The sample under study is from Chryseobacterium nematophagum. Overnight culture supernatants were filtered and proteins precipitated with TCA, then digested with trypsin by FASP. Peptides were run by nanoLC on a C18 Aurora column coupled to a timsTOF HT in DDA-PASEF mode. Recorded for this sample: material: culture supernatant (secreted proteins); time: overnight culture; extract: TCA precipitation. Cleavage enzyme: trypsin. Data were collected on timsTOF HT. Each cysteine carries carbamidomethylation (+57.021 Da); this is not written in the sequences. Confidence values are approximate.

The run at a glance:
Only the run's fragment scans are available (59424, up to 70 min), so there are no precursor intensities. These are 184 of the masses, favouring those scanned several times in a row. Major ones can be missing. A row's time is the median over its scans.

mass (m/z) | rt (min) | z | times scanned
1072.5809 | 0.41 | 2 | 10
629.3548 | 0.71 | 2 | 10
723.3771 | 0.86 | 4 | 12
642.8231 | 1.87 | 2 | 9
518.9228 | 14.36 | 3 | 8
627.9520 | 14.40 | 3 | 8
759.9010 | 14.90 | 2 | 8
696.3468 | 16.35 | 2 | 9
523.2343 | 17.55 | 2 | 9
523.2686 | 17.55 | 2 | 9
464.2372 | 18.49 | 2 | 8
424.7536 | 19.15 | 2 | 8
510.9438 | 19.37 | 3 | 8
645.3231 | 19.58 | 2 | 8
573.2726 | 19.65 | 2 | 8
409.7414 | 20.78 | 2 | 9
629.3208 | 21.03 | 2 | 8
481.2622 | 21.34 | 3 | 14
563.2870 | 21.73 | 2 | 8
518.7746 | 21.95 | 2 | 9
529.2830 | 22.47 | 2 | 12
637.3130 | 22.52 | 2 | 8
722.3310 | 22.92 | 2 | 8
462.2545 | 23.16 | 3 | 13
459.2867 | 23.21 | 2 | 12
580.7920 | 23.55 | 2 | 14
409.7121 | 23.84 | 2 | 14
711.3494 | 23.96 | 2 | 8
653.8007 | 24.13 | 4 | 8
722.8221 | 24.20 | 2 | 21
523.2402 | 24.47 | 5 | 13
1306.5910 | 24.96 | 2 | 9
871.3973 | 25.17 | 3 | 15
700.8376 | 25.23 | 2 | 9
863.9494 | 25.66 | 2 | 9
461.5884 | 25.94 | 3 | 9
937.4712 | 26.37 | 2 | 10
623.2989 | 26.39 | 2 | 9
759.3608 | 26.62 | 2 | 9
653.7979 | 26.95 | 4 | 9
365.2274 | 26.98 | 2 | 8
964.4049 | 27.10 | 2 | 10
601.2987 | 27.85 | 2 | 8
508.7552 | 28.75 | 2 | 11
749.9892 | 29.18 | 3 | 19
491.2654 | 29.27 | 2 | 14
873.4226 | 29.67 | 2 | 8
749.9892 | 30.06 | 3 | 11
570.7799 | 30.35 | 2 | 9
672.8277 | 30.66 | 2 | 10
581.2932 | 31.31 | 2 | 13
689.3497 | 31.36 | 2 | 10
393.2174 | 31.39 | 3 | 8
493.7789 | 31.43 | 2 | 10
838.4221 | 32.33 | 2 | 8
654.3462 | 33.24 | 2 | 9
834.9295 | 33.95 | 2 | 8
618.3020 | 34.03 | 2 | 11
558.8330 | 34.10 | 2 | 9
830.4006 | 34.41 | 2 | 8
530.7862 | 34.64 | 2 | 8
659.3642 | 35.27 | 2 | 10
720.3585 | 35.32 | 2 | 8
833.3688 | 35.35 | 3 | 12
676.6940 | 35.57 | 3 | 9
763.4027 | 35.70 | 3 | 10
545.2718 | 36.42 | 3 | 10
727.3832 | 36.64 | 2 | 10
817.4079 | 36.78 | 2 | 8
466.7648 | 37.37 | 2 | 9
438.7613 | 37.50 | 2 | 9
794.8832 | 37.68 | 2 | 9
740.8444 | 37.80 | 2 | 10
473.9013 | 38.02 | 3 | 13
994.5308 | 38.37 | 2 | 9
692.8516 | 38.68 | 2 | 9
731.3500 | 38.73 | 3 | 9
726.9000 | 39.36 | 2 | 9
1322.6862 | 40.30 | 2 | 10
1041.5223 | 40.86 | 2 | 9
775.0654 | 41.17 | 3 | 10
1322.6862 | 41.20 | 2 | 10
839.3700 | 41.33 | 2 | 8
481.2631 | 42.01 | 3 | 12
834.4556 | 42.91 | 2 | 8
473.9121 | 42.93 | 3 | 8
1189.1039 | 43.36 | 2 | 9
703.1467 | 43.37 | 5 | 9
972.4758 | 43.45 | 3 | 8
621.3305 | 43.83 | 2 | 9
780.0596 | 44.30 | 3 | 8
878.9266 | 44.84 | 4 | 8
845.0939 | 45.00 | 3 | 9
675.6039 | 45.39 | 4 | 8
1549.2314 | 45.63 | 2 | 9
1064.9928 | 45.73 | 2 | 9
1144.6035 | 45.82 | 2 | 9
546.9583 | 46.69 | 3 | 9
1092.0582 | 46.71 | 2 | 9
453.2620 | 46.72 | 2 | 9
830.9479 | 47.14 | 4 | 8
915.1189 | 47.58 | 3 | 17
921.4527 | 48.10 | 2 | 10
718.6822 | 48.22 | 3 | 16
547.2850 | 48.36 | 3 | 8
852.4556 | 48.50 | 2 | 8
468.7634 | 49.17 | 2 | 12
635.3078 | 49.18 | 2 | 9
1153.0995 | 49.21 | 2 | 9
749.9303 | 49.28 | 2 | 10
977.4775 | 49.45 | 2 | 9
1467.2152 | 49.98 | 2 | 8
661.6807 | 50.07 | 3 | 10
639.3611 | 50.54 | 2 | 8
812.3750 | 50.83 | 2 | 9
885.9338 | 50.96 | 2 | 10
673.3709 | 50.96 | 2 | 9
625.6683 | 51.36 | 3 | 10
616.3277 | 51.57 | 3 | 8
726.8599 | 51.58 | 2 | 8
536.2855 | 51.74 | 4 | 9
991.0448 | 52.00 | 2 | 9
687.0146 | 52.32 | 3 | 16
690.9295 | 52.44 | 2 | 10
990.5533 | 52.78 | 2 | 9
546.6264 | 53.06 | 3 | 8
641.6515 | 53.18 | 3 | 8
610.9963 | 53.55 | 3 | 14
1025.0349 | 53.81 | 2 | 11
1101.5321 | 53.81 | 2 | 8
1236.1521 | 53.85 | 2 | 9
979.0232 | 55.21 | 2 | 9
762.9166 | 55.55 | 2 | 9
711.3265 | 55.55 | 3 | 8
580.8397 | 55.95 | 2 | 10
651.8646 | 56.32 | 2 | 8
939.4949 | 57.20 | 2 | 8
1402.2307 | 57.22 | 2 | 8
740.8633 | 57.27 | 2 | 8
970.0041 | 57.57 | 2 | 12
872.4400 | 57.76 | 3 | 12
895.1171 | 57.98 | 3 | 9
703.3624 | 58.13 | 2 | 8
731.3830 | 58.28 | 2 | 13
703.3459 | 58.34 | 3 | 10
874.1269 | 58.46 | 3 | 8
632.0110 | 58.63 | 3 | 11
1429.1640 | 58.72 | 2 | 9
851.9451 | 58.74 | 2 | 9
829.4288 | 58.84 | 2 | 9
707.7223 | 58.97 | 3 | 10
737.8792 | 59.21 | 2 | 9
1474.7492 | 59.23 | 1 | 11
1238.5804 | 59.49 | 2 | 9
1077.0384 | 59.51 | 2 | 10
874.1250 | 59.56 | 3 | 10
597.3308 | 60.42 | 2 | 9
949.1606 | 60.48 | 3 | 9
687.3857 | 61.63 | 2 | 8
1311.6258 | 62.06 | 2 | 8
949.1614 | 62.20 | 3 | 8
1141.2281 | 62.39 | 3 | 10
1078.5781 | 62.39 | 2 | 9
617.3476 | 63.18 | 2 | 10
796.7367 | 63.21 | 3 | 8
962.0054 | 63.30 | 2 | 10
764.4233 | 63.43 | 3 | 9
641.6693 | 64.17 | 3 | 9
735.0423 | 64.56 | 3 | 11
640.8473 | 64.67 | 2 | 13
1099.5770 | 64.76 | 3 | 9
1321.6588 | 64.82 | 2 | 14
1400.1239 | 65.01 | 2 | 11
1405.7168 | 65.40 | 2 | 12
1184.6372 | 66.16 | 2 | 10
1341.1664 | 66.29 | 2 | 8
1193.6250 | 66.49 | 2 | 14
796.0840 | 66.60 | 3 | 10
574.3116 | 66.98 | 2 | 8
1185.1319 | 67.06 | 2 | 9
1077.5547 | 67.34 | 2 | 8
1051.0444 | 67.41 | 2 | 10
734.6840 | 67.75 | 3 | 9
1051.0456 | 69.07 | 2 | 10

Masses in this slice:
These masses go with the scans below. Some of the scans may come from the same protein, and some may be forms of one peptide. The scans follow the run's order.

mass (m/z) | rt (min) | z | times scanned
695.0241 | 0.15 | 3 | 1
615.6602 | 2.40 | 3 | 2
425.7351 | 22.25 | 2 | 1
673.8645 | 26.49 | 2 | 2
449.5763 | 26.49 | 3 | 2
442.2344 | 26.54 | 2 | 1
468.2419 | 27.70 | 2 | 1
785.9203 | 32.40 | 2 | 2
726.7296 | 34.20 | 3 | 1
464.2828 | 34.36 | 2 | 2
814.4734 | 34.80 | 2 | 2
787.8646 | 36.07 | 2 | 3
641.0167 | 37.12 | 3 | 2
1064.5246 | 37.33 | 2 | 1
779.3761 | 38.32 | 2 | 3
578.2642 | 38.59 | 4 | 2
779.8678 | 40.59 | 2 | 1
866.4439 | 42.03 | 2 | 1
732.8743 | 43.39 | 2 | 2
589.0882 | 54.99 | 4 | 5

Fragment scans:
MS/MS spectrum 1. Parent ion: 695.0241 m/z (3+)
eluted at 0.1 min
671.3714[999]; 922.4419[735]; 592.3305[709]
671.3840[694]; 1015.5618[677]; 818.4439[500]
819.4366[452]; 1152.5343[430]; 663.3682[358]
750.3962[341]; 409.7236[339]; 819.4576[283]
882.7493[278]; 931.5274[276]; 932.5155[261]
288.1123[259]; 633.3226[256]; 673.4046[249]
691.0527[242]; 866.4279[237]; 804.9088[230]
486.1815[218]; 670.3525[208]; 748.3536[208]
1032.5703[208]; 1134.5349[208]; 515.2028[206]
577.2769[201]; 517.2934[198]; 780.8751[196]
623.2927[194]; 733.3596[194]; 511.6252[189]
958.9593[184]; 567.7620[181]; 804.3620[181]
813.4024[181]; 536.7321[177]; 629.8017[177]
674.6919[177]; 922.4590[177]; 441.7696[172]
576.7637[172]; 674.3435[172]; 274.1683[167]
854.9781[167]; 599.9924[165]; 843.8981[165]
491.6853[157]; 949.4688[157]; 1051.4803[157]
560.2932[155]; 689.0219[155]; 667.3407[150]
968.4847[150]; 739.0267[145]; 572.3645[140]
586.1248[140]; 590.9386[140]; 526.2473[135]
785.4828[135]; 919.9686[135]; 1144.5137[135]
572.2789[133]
Rank 1: KAETQIFITEGDSASGSITK (prob. 0.90)
Peak annotations: 592.3305: y6, 663.3682: y7 +A, 750.3962: y8 +S, 922.4419: y10 +GD, 1051.4803: y11 +E, 526.2473: y11^2, 1152.5343: y12 +T, 576.7637: y12^2, 633.3226: y13^2 +I, 671.3714: b6, 818.4439: b7 +F, 409.7236: b7^2, 931.5274: b8 +I, 1032.5703: b9 +T, 667.3407: b12^2 +EGD, 733.3596: y8-NH3, 1134.5349: y12-H2O, 567.7620: y12-H2O^2, 1015.5618: b9-NH3, 780.8751: b15-H2O^2, 689.0219: precursor-H2O^3

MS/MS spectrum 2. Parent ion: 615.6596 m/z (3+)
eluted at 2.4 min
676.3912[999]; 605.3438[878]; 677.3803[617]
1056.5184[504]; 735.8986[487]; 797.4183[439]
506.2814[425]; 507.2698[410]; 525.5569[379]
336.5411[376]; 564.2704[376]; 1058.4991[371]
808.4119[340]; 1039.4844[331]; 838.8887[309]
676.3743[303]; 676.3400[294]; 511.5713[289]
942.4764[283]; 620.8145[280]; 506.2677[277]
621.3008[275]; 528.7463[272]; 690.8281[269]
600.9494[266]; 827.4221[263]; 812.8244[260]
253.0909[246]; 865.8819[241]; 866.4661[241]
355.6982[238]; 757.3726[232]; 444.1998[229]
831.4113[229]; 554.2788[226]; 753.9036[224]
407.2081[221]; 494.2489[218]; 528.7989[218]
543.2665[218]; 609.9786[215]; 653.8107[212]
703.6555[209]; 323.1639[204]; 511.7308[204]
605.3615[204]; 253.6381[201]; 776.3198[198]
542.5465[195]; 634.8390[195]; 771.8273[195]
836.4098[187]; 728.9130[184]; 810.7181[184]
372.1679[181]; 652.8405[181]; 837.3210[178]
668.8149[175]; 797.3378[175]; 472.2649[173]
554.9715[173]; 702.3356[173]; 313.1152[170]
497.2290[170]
Rank 1: NFITHAISGDIAVVMTR (prob. 0.90)
Peak annotations: 407.2081: y3 +MTR, 506.2814: y4 +V, 253.6381: y4^2, 605.3438: y5 +V, 676.3743: y6 +A, 735.8986: y14^2, 797.4183: b7, 1056.5184: b10 +SGD, 620.8145: b12^2 +IA, 866.4661: b8-H2O, 1039.4844: b10-NH3, 827.4221: b16-NH3^2, 609.9786: precursor-NH3^3

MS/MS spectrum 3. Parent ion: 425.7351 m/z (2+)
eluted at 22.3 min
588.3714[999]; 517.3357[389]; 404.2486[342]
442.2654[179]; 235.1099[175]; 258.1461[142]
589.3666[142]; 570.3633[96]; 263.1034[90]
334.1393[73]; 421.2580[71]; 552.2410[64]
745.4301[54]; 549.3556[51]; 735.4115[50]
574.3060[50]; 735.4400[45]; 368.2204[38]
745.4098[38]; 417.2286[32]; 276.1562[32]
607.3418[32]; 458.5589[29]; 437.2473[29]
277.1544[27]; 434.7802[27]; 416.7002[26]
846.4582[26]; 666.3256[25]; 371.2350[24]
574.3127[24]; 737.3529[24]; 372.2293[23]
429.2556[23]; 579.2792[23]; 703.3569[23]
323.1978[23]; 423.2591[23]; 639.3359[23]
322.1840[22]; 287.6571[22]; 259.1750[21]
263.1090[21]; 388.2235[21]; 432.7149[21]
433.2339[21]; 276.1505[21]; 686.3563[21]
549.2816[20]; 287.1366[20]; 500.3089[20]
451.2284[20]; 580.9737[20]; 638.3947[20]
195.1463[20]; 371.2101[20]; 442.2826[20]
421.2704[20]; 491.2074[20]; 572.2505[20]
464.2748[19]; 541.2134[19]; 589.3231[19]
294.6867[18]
Rank 1: DFAIKEK (prob. 0.98)
Peak annotations: 276.1562: y2 +EK, 404.2486: y3 +K, 517.3357: y4 +I, 259.1750: y4^2, 588.3714: y5 +A, 294.6867: y5^2, 735.4400: y6 +F, 368.2204: y6^2, 263.1034: b2 +DF, 334.1393: b3 +A, 258.1461: y2-H2O, 500.3089: y4-NH3, 570.3633: y5-H2O, 686.3563: b6-H2O, 235.1099: a2, 417.2286: precursor-NH3^2, 442.2654: internal-AIKE

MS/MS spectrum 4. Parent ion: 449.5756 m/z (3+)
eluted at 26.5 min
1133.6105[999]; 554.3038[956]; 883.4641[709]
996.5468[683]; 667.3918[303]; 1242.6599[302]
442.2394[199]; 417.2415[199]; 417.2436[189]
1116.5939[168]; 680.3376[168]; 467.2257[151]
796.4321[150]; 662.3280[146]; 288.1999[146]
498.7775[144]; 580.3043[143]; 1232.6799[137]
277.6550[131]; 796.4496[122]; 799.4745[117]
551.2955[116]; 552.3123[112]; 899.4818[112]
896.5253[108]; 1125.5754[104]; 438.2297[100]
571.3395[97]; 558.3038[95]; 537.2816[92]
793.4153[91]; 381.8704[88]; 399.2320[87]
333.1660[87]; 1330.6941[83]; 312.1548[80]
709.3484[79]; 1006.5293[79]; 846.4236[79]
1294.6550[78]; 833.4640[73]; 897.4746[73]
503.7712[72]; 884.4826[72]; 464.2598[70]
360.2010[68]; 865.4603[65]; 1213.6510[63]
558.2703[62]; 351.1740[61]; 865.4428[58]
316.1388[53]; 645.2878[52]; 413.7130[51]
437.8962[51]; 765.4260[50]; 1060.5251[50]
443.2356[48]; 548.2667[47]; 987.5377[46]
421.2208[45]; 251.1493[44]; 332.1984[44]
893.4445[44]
Rank 1: NVHLSEIHELR (prob. 0.99)
Peak annotations: 288.1999: y2 +LR, 417.2436: y3 +E, 554.3038: y4 +H, 277.6550: y4^2, 667.3918: y5 +I, 796.4321: y6 +E, 883.4641: y7 +S, 442.2394: y7^2, 996.5468: y8 +L, 498.7775: y8^2, 1133.6105: y9 +H, 1232.6799: y10 +V, 351.1740: b3 +NVH, 464.2598: b4 +L, 551.2955: b5 +S, 680.3376: b6 +E, 793.4153: b7 +I, 399.2320: y3-H2O, 537.2816: y4-NH3, 865.4603: y7-H2O, 1116.5939: y9-NH3, 558.3038: y9-H2O^2, 333.1660: b3-H2O, 662.3280: b6-H2O, 765.4260: a7, 251.1493: internal-HL, 467.2257: internal-HLSE

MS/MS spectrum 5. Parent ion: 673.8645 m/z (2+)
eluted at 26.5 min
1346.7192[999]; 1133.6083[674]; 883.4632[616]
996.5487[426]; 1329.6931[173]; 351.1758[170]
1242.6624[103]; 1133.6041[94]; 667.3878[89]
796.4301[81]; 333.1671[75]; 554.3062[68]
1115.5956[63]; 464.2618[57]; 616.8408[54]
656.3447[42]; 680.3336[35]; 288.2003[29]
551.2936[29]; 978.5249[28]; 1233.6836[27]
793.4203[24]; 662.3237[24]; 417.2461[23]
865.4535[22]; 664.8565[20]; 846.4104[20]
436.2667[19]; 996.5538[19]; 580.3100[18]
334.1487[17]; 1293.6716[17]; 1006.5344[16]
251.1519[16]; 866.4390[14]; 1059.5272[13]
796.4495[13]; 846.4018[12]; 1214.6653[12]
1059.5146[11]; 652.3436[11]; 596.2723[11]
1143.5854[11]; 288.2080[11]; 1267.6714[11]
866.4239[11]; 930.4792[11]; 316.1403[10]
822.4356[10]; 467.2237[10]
Same neutral mass as scan 4, at another charge and at about the same time. Recurring here: that scan's y2, y3, y4, y5, y6, y7, y8 and y9.
Rank 1: NVHLSEIHELR (prob. 0.99)
Peak annotations: 288.2003: y2 +LR, 417.2461: y3 +E, 554.3062: y4 +H, 667.3878: y5 +I, 796.4301: y6 +E, 883.4632: y7 +S, 996.5487: y8 +L, 1133.6041: y9 +H, 616.8408: y10^2 +V, 351.1758: b3 +NVH, 464.2618: b4 +L, 551.2936: b5 +S, 680.3336: b6 +E, 793.4203: b7 +I, 930.4792: b8 +H, 1059.5272: b9 +E, 865.4535: y7-H2O, 866.4390: y7-NH3, 1115.5956: y9-H2O, 1214.6653: y10-H2O, 333.1671: b3-H2O, 334.1487: b3-NH3, 662.3237: b6-H2O, 436.2667: a4, 652.3436: a6, 664.8565: precursor-H2O^2, 1346.7192: precursor, 251.1519: internal-HL, 467.2237: internal-HLSE

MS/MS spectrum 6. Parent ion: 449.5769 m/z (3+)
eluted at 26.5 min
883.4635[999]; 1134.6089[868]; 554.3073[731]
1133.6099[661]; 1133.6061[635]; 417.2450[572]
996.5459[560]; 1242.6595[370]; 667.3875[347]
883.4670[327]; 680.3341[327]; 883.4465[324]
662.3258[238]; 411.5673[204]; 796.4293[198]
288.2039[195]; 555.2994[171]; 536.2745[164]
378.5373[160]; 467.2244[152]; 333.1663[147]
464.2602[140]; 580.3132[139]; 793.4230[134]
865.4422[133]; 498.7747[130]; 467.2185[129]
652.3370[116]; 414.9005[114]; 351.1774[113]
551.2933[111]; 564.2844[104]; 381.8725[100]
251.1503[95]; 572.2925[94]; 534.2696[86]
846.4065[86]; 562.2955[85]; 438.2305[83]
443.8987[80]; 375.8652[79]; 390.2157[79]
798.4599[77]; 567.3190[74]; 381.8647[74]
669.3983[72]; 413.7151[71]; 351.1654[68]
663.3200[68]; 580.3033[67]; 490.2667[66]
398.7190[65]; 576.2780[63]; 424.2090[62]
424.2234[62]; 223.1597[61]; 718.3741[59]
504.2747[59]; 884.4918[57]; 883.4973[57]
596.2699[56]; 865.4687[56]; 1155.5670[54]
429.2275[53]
The same precursor as scan 4 and at about the same time. The peaks in common include that scan's y3, y4, y5, y6, y7, y8, y8^2 and y9.
Rank 1: NVHLSEIHELR (prob. 0.99)
Peak annotations: 288.2039: y2 +LR, 417.2450: y3 +E, 554.3073: y4 +H, 667.3875: y5 +I, 796.4293: y6 +E, 398.7190: y6^2, 883.4635: y7 +S, 996.5459: y8 +L, 498.7747: y8^2, 1133.6061: y9 +H, 378.5373: y9^3, 351.1774: b3 +NVH, 464.2602: b4 +L, 551.2933: b5 +S, 680.3341: b6 +E, 793.4230: b7 +I, 490.2667: y8-NH3^2, 333.1663: b3-H2O, 534.2696: b5-NH3, 662.3258: b6-H2O, 652.3370: a6, 443.8987: precursor-NH3^3, 251.1503: internal-HL, 467.2244: internal-HLSE, 1134.6089: y9 iso1

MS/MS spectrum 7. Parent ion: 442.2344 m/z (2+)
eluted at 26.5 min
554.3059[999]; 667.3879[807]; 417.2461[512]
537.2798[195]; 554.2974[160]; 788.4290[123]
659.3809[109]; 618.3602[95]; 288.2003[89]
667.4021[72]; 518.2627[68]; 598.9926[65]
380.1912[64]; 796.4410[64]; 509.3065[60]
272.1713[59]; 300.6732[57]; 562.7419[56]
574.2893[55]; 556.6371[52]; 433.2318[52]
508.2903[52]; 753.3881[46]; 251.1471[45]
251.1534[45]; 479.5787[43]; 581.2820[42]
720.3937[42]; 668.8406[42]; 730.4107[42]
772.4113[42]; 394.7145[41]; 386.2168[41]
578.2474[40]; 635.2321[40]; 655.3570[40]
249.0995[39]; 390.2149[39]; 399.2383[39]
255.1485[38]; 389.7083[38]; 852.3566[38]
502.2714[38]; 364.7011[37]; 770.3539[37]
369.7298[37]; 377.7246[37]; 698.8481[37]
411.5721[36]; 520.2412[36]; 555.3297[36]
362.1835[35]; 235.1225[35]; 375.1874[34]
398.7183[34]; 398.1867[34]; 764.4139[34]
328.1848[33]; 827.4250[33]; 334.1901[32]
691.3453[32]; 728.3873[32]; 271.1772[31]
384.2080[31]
Compared with scan 4, this peptide measures about 463.25 Da lighter. The peaks in common include scan 4's y2, y3, y4, y5 and y6.
Rank 1: SEIHELR (prob. 0.99)
Peak annotations: 288.2003: y2 +LR, 417.2461: y3 +E, 554.3059: y4 +H, 667.3879: y5 +I, 796.4410: y6 +E, 398.7183: y6^2, 271.1772: y2-NH3, 399.2383: y3-H2O, 537.2798: y4-NH3, 389.7083: y6-H2O^2, 578.2474: b5-H2O, 691.3453: b6-H2O, 433.2318: precursor-H2O^2, 362.1835: internal-EIH-H2O, 380.1912: internal-EIH

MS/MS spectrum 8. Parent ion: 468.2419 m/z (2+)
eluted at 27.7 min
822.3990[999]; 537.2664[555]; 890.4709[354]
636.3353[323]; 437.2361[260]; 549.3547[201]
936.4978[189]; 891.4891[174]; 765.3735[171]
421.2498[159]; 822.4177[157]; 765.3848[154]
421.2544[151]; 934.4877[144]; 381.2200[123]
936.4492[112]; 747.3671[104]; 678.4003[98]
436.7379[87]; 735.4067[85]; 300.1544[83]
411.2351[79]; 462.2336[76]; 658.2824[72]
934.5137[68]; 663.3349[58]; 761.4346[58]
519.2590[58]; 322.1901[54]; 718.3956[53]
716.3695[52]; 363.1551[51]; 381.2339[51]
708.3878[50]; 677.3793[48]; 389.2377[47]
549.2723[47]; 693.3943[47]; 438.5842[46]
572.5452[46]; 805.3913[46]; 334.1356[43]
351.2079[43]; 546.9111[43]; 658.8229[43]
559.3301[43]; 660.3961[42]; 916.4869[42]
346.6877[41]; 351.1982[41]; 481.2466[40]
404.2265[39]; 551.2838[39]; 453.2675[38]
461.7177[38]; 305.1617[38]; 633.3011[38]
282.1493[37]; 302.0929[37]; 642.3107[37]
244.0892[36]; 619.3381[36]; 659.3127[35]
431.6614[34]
Rank 1: LGEVGEGFK (prob. 0.90)
Peak annotations: 351.1982: y3 +GFK, 537.2664: y5 +GE, 636.3353: y6 +V, 765.3735: y7 +E, 822.3990: y8 +G, 300.1544: b3 +LGE, 642.3107: b7, 462.2336: y4-H2O, 519.2590: y5-H2O, 747.3671: y7-H2O, 282.1493: b3-H2O, 381.2200: b4-H2O

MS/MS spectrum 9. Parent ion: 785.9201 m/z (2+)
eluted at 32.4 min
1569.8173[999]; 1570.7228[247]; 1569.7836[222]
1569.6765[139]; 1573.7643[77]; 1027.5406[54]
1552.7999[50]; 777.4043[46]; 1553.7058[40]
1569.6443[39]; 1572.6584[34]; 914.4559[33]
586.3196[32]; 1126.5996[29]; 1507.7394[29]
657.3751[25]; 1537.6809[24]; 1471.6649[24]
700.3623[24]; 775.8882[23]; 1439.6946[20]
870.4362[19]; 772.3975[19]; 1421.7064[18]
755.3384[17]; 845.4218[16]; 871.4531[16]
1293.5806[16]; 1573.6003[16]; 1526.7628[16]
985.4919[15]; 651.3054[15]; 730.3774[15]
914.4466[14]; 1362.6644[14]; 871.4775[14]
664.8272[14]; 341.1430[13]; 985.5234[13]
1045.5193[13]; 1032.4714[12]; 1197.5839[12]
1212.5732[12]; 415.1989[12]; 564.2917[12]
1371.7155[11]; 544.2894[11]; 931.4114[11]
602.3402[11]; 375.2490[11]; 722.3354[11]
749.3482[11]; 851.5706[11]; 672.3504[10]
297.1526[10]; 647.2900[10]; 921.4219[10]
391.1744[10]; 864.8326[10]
Rank 1: KANMVLDVNPDQVK (prob. 0.90)
Peak annotations: 586.3196: y5, 700.3623: y6 +N, 914.4559: y8 +DV, 1027.5406: y9 +L, 1126.5996: y10 +V, 1371.7155: y12 +NM, 544.2894: b5, 657.3751: b6 +L, 772.3975: b7 +D, 871.4775: b8 +V, 985.5234: b9 +N, 1197.5839: b11 +PD, 297.1526: b3-NH3, 777.4043: precursor-NH3^2

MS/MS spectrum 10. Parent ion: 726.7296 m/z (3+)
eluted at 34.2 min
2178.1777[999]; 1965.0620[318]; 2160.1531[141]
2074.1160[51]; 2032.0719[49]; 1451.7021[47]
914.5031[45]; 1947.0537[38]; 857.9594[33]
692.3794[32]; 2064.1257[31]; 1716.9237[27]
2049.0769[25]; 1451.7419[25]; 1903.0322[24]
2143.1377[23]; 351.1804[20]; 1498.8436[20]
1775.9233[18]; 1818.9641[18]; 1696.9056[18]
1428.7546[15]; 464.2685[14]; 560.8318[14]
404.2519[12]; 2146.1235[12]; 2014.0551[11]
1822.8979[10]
Relative to scan 5, this peptide measures about 831.45 Da heavier. The peaks in common include that scan's b3 and b4. Shifted by that mass: scan 5's y5 to 1498.8436 (y12 here), y9 to 1965.0620 (y16 here).
Rank 1: NVHLSEIHELRDFAIKEK (prob. 0.90)
Peak annotations: 404.2519: y3 +KEK, 1498.8436: y12, 857.9594: y14^2 +SE, 914.5031: y15^2 +L, 1965.0620: y16 +H, 2064.1257: y17 +V, 351.1804: b3 +NVH, 464.2685: b4 +L, 1903.0322: b16, 2032.0719: b17 +E, 1696.9056: y14-H2O, 1947.0537: y16-H2O, 2014.0551: b17-H2O, 2178.1777: precursor

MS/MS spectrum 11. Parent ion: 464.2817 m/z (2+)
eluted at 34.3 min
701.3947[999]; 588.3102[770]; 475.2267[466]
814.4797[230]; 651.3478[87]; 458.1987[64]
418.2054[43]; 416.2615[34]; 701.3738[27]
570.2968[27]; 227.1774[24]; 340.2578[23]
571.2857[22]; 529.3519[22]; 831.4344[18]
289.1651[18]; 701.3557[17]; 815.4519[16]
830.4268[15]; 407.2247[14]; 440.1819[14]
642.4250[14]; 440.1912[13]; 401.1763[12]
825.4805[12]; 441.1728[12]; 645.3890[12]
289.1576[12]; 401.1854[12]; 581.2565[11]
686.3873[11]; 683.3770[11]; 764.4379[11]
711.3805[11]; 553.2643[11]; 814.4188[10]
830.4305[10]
Rank 1: ILIIGEGGR (prob. 0.90)
Peak annotations: 289.1651: y3 +GGR, 418.2054: y4 +E, 475.2267: y5 +G, 588.3102: y6 +I, 701.3947: y7 +I, 814.4797: y8 +L, 227.1774: b2 +IL, 340.2578: b3 +I, 401.1763: y4-NH3, 458.1987: y5-NH3, 570.2968: y6-H2O, 571.2857: y6-NH3

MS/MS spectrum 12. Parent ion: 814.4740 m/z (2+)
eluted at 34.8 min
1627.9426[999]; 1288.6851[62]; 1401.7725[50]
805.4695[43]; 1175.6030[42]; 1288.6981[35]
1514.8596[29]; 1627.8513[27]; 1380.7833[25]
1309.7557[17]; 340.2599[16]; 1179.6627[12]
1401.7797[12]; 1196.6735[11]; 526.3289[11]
Against scan 11, this peptide measures about 700.38 Da heavier. Shared peaks include that scan's b3. Moved by the same mass: that scan's y5 to 1175.6030 (y12 here), y6 to 1288.6851 (y13 here), y7 to 1401.7725 (y14 here), y8 to 1514.8596 (y15 here).
Rank 1: ILIIGEGGRESALATK (prob. 0.90)
Peak annotations: 1175.6030: y12, 1288.6851: y13 +I, 1401.7725: y14 +I, 1514.8596: y15 +L, 340.2599: b3 +ILI, 1196.6735: b12, 1309.7557: b13 +L, 1380.7833: b14 +A, 805.4695: precursor-H2O^2, 1627.9426: precursor

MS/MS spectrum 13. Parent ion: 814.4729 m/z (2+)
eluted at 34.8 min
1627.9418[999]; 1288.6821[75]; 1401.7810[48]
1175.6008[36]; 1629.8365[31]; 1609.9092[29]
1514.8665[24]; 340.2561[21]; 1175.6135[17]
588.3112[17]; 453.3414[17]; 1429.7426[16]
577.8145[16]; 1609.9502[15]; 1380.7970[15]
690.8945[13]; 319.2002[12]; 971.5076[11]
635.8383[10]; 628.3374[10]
Same precursor as scan 12 and at about the same time. The peaks in common include scan 12's b3, b14, y12, y13, y14 and y15.
Rank 1: ILIIGEGGRESALATK (prob. 0.90)
Peak annotations: 319.2002: y3 +ATK, 1175.6008: y12, 588.3112: y12^2, 1288.6821: y13 +I, 1401.7810: y14 +I, 1514.8665: y15 +L, 340.2561: b3 +ILI, 453.3414: b4 +I, 1380.7970: b14, 690.8945: b14^2, 971.5076: y10-H2O, 635.8383: y13-H2O^2, 1627.9418: precursor

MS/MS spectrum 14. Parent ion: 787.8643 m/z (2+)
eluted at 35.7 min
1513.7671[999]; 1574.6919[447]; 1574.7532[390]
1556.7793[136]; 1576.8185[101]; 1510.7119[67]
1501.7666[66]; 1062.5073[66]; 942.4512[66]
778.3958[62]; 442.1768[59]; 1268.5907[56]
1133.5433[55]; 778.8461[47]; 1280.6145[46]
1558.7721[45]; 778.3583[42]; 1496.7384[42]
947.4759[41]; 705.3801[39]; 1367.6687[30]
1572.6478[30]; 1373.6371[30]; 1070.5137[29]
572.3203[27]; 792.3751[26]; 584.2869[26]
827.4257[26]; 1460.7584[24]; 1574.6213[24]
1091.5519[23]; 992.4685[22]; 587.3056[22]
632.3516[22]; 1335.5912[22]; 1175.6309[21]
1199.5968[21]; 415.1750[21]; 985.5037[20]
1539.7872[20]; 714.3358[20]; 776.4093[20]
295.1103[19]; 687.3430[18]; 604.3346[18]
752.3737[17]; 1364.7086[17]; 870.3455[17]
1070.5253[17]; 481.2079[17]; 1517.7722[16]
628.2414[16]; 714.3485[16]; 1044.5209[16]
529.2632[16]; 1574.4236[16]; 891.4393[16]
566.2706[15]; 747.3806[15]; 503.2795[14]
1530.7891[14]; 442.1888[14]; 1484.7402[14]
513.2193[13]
Rank 1: M[Oxidation]FFAN[Deamidated]GNATTDAIGK (prob. 0.90)
Peak annotations: 503.2795: y5, 604.3346: y6 +T, 705.3801: y7 +T, 776.4093: y8 +A, 947.4759: y10 +GN, 1062.5073: y11 +N[Deamidated], 1133.5433: y12 +A, 1280.6145: y13 +F, 714.3485: y14^2 +F, 295.1103: b2 +M[Oxidation]F, 442.1768: b3 +F, 513.2193: b4 +A, 628.2414: b5 +N[Deamidated], 870.3455: b8 +GNA, 587.3056: y6-NH3, 778.8461: precursor-H2O^2

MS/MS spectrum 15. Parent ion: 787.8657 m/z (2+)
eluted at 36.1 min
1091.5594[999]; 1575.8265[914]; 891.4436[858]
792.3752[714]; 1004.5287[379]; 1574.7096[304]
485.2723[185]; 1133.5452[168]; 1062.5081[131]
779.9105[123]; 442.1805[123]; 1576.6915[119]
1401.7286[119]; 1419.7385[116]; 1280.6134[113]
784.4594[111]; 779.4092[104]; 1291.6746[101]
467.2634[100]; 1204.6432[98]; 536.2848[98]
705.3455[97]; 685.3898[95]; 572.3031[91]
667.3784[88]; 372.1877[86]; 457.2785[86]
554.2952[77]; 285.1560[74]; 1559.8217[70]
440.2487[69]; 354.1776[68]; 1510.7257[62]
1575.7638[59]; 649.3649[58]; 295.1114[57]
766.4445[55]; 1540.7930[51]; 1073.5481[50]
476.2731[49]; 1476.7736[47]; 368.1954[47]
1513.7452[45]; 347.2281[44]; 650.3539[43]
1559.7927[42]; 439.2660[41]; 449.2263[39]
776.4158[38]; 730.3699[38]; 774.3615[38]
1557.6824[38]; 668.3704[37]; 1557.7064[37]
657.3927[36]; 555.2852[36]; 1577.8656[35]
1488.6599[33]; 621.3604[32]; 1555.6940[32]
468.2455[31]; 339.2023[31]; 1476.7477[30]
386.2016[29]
Rank 1: M[Oxidation]FFANGN[Deamidated]ATTDAIGK (prob. 0.30) or M[Oxidation]FFAN[Deamidated]GNATTDAIGK (prob. 0.15)
The peaks do not settle the modification site.
Peak annotations for the first candidate: 776.4158: y8, 891.4436: y9 +N[Deamidated], 1062.5081: y11 +NG, 1133.5452: y12 +A, 1280.6134: y13 +F, 295.1114: b2 +M[Oxidation]F, 442.1805: b3 +F, 485.2723: y5-H2O, 705.3455: y14-H2O^2, 1574.7096: precursor

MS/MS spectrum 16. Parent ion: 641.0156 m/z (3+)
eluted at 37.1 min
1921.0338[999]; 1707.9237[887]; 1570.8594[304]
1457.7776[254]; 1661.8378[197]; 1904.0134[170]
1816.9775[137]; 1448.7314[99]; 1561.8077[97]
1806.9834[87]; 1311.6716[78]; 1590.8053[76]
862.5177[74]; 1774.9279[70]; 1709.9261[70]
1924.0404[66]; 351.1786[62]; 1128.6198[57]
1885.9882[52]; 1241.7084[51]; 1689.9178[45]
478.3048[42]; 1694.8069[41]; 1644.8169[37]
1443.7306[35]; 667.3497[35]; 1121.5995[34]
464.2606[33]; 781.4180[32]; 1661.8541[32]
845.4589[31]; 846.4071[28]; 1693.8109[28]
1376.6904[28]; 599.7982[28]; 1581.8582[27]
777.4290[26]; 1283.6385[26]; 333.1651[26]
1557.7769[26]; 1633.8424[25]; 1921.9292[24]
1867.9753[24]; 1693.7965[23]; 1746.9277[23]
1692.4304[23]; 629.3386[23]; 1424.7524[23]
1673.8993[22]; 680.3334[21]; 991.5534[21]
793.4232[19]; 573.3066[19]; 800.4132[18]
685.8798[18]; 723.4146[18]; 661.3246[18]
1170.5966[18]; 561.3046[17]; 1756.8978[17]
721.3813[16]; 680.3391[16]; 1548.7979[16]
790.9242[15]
Against scan 10, the neutral mass is about 257.14 Da lighter. The peaks in common include that scan's b3 and b4. Moved by the same mass: that scan's b17 to 1774.9279 (b15 here), y12 to 1241.7084 (y10 here), y16 to 1707.9237 (y14 here), y17 to 1806.9834 (y15 here).
Rank 1: NVHLSEIHELRDFAIK (prob. 0.99)
Peak annotations: 478.3048: y4, 862.5177: y7 +LRD, 991.5534: y8 +E, 1128.6198: y9 +H, 1241.7084: y10 +I, 685.8798: y11^2 +E, 1457.7776: y12 +S, 1570.8594: y13 +L, 1707.9237: y14 +H, 1806.9834: y15 +V, 351.1786: b3 +NVH, 464.2606: b4 +L, 680.3334: b6 +SE, 793.4232: b7 +I, 1443.7306: b12, 1590.8053: b13 +F, 1661.8378: b14 +A, 1774.9279: b15 +I, 777.4290: y13-NH3^2, 1689.9178: y14-H2O, 845.4589: y14-H2O^2, 333.1651: b3-H2O, 1311.6716: b11-NH3, 1644.8169: b14-NH3, 1756.8978: b15-H2O, 1633.8424: a14, 1746.9277: a15, 1921.0338: precursor

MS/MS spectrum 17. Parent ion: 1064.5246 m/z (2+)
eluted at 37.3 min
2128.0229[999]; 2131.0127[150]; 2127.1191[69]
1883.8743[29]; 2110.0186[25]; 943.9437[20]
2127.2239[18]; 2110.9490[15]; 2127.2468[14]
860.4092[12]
Rank 1: NIRPHIMEWDESQTFPK (prob. 0.60)
Peak annotations: 1883.8743: y15-NH3, 860.4092: b14-H2O^2, 2128.0229: precursor

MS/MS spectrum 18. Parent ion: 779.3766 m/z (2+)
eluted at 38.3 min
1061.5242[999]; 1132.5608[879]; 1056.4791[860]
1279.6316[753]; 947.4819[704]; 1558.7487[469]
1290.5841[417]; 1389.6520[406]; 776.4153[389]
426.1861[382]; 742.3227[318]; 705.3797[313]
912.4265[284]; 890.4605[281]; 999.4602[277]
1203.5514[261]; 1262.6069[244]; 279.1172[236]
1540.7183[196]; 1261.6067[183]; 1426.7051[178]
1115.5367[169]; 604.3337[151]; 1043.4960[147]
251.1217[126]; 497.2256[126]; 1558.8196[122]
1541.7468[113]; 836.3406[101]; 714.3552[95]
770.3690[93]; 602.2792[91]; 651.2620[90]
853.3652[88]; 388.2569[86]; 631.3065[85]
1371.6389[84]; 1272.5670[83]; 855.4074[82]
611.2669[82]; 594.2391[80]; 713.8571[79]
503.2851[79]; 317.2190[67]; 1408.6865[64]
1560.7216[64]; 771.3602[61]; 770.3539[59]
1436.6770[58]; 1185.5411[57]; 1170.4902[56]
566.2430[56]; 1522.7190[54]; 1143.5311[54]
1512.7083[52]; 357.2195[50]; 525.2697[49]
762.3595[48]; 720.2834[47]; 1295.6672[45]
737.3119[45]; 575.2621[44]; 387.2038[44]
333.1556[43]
Against scan 14, the neutral mass is about 16.98 Da lighter. Recurring here: that scan's y5, y6, y7, y8 and y10. Moved by the same mass: that scan's b5 to 611.2669, b8 to 853.3652.
Rank 1: MFFANGNATTDAIGK (prob. 0.99)
Peak annotations: 317.2190: y3 +IGK, 388.2569: y4 +A, 503.2851: y5 +D, 604.3337: y6 +T, 705.3797: y7 +T, 776.4153: y8 +A, 890.4605: y9 +N, 947.4819: y10 +G, 1061.5242: y11 +N, 1132.5608: y12 +A, 1279.6316: y13 +F, 1426.7051: y14 +F, 713.8571: y14^2, 279.1172: b2 +MF, 426.1861: b3 +F, 497.2256: b4 +A, 611.2669: b5 +N, 853.3652: b8 +GNA, 1170.4902: b11 +TTD, 1115.5367: y12-NH3, 1262.6069: y13-NH3, 1408.6865: y14-H2O, 594.2391: b5-NH3, 651.2620: b6-NH3, 836.3406: b8-NH3, 251.1217: a2, 770.3690: precursor-H2O^2, 333.1556: internal-FAN, 714.3552: y14^2 iso1

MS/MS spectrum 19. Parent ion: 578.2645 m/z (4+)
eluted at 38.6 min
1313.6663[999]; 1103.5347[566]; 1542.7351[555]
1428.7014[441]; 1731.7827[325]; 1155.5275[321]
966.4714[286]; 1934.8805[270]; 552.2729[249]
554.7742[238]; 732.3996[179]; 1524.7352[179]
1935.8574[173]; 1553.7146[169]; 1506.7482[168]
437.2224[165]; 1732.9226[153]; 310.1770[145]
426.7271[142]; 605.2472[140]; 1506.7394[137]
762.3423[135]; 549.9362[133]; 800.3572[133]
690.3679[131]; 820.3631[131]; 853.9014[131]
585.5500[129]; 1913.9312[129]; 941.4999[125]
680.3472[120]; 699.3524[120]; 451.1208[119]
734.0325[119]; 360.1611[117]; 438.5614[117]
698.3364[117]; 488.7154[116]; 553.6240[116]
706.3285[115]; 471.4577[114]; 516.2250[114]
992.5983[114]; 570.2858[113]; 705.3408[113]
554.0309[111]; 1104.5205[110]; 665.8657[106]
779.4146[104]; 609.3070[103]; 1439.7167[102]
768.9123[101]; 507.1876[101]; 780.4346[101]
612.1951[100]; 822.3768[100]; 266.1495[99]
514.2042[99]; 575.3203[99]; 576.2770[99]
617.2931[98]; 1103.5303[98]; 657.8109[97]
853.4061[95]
Rank 1: MMLDNYNDPLHDFKEHYK (prob. 0.99)
Peak annotations: 310.1770: y2 +YK, 576.2770: y4 +EH, 966.4714: y7 +DFK, 1103.5303: y8 +H, 552.2729: y8^2, 1313.6663: y10 +PL, 438.5614: y10^3, 1428.7014: y11 +D, 1542.7351: y12 +N, 853.4061: y13^2 +Y, 1934.8805: y15 +DN, 605.2472: b5, 706.3285: y11-NH3^2, 1524.7352: y12-H2O, 1155.5275: precursor^2, 360.1611: internal-MLD, 507.1876: internal-DNYN, 853.9014: y13^2 iso1

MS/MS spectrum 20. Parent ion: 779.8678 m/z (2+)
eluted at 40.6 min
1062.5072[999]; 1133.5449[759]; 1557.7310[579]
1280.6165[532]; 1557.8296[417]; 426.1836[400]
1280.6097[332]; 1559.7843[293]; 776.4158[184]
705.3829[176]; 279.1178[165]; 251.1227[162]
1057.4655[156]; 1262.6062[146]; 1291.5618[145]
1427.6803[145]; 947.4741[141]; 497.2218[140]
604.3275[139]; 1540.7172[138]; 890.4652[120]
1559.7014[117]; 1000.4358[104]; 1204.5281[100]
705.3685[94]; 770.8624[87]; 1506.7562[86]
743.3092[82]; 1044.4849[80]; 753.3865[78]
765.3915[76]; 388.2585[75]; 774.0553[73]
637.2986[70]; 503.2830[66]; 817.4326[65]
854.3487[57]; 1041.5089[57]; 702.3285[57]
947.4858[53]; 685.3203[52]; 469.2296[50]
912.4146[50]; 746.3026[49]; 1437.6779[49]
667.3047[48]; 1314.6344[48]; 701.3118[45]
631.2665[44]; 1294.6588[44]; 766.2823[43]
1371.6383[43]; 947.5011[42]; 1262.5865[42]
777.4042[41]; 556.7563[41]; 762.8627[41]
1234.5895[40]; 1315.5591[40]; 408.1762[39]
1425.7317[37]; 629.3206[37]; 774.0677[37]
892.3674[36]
Compared with scan 18, the neutral mass is about 0.98 Da heavier. Shared peaks include scan 18's b4, y4, y5, y6, y7, y8, y9 and y10. Moved by the same mass: scan 18's b8 to 854.3487, y11 to 1062.5072, y12 to 1133.5449, y13 to 1280.6097, y14 to 1427.6803.
Rank 1: MFFAN[Deamidated]GNATTDAIGK (prob. 0.99)
Peak annotations: 388.2585: y4, 503.2830: y5 +D, 604.3275: y6 +T, 705.3829: y7 +T, 776.4158: y8 +A, 890.4652: y9 +N, 947.4741: y10 +G, 1062.5072: y11 +N[Deamidated], 1133.5449: y12 +A, 1280.6097: y13 +F, 1427.6803: y14 +F, 279.1178: b2 +MF, 426.1836: b3 +F, 497.2218: b4 +A, 854.3487: b8, 1044.4849: y11-H2O, 1262.6062: y13-H2O, 408.1762: b3-H2O, 766.2823: b7-NH3, 251.1227: a2, 469.2296: a4, 770.8624: precursor-H2O^2

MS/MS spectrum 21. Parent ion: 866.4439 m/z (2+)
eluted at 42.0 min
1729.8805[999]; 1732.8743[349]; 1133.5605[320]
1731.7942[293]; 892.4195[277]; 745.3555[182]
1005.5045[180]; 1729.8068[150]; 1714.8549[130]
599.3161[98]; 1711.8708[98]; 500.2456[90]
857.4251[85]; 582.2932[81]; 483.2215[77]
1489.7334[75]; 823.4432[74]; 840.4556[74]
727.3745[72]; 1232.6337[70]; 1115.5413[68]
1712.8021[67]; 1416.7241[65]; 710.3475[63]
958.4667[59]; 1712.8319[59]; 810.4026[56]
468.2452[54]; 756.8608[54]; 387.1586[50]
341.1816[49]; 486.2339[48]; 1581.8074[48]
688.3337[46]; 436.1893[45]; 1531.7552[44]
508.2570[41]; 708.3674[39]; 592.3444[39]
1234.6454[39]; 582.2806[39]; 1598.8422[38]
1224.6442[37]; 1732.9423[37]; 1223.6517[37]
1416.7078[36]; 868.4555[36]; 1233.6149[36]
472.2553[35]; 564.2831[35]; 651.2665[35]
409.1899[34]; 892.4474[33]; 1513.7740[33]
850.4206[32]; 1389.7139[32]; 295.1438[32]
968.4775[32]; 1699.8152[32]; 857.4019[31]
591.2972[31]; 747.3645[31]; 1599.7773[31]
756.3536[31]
Rank 1: ISNNAVQIFGGYGYTK (prob. 0.99)
Peak annotations: 468.2452: y4, 688.3337: y6 +GY, 745.3555: y7 +G, 892.4195: y8 +F, 1005.5045: y9 +I, 1133.5605: y10 +Q, 1232.6337: y11 +V, 1531.7552: y14 +NNA, 500.2456: b5, 599.3161: b6 +V, 727.3745: b7 +Q, 840.4556: b8 +I, 1115.5413: y10-H2O, 483.2215: b5-NH3, 582.2932: b6-NH3, 710.3475: b7-NH3, 472.2553: a5, 857.4251: precursor-H2O^2

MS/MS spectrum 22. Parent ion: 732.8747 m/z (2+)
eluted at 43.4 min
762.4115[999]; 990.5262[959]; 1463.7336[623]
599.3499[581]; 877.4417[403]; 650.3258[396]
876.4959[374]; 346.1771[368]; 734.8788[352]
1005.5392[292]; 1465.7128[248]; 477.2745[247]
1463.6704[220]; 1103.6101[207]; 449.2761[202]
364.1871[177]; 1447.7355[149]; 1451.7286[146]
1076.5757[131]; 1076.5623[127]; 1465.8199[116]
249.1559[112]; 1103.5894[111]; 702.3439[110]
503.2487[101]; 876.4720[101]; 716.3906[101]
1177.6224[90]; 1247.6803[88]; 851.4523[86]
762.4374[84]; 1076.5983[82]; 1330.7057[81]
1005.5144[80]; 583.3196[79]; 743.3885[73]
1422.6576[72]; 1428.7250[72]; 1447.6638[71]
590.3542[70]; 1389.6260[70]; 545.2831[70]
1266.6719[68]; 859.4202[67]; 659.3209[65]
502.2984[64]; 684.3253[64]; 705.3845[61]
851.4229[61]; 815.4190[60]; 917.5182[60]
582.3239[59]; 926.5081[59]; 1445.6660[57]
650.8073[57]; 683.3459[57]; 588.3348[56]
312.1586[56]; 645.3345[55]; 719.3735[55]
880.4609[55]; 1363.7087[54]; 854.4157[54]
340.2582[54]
Rank 1: ASETAELIFDNVR (prob. 0.99)
Peak annotations: 650.3258: y5, 876.4959: y7 +LI, 1005.5392: y8 +E, 1076.5757: y9 +A, 1177.6224: y10 +T, 815.4190: b8, 684.3253: b7-H2O

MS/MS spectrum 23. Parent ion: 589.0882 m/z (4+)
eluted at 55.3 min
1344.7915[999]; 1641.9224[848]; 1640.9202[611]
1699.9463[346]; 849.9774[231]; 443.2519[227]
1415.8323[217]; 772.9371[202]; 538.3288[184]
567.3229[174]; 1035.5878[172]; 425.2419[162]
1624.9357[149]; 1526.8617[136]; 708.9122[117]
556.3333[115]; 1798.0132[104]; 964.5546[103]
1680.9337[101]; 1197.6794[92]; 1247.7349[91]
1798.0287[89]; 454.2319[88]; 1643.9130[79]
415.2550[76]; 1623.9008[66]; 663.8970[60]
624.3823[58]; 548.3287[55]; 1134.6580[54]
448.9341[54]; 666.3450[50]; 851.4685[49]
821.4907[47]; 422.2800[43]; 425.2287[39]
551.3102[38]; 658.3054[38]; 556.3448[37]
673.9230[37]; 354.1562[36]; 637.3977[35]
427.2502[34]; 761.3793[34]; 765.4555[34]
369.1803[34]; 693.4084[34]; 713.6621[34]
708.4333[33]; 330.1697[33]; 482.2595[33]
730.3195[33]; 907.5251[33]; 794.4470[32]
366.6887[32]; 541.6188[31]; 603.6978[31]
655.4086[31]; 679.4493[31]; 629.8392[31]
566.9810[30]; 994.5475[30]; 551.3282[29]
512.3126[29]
Rank 1: IDLTIVGPEAPLVAGLKDEFKK (prob. 0.99)
Peak annotations: 422.2800: y3 +FKK, 551.3102: y4 +E, 666.3450: y5 +D, 794.4470: y6 +K, 907.5251: y7 +L, 964.5546: y8 +G, 1035.5878: y9 +A, 1134.6580: y10 +V, 1247.7349: y11 +L, 624.3823: y11^2, 1344.7915: y12 +P, 448.9341: y12^3, 1415.8323: y13 +A, 772.9371: y14^2 +E, 1641.9224: y15 +P, 849.9774: y16^2 +G, 566.9810: y16^3, 1798.0132: y17 +V, 443.2519: b4, 556.3333: b5 +I, 655.4086: b6 +V, 663.8970: y12-H2O^2, 1526.8617: y14-H2O, 1623.9008: y15-H2O, 1680.9337: y16-H2O, 425.2419: b4-H2O, 538.3288: b5-H2O, 637.3977: b6-H2O, 415.2550: a4

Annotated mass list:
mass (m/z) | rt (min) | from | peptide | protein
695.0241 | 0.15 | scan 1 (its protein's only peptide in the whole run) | KAETQIFITEGDSASGSITK | DNA topoisomerase (ATP-hydrolyzing) (A0A3M7L6Q9) (rests on one peptide)
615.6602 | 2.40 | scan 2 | NFITHAISGDIAVVMTR | Cyclohex-1-ene-1-carbonyl-CoA dehydrogenase (A0A3M7TFW5)
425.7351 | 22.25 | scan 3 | DFAIKEK | purD
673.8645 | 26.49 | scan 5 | NVHLSEIHELR | purD
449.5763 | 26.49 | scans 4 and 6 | NVHLSEIHELR | purD
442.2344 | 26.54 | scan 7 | SEIHELR | purD
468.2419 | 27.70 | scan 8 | LGEVGEGFK | Cyclohex-1-ene-1-carbonyl-CoA dehydrogenase (A0A3M7TFW5)
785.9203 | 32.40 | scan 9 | KANMVLDVNPDQVK | GLPGLI family protein (A0A3M7LGK6)
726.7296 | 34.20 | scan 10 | NVHLSEIHELRDFAIKEK | purD
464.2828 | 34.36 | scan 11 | ILIIGEGGR | purD
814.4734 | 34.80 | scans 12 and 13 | ILIIGEGGRESALATK | purD
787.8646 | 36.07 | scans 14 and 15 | M[Oxidation]FFAN[Deamidated]GNATTDAIGK | purD
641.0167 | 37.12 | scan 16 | NVHLSEIHELRDFAIK | purD
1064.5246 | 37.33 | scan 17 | NIRPHIMEWDESQTFPK (uncertain) | Cyclohex-1-ene-1-carbonyl-CoA dehydrogenase (A0A3M7TFW5), if the peptide is right
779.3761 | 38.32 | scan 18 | MFFANGNATTDAIGK | purD
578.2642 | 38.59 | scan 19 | MMLDNYNDPLHDFKEHYK | GLPGLI family protein (A0A3M7LGK6)
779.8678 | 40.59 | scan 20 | MFFAN[Deamidated]GNATTDAIGK | purD
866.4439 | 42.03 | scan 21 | ISNNAVQIFGGYGYTK | Cyclohex-1-ene-1-carbonyl-CoA dehydrogenase (A0A3M7TFW5)
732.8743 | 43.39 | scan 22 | ASETAELIFDNVR | Cyclohex-1-ene-1-carbonyl-CoA dehydrogenase (A0A3M7TFW5)
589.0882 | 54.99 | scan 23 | IDLTIVGPEAPLVAGLKDEFKK | purD

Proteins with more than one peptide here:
- Scans 2, 8, 21 and 22: 4 peptides of Cyclohex-1-ene-1-carbonyl-CoA dehydrogenase (D1631_10845, A0A3M7TFW5). These scans cover residues 155-171, 206-218, 225-233 and 330-345 of its 379 residues. Scan 17 may belong here too.
- Scans 3, 4, 5, 6, 7, 10, 11, 12, 13, 14, 16, 18, 20 and 23: 9 peptides of Phosphoribosylamine--glycine ligase (purD, A0A3M7LCL0). These scans cover residues 3-18 and 28-82 of its 412 residues. Scan 15 may belong here too.
- Scans 9 and 19: 2 peptides of GLPGLI family protein (D1632_03885, A0A3M7LGK6). These scans cover residues 45-58 and 215-232 of its 283 residues.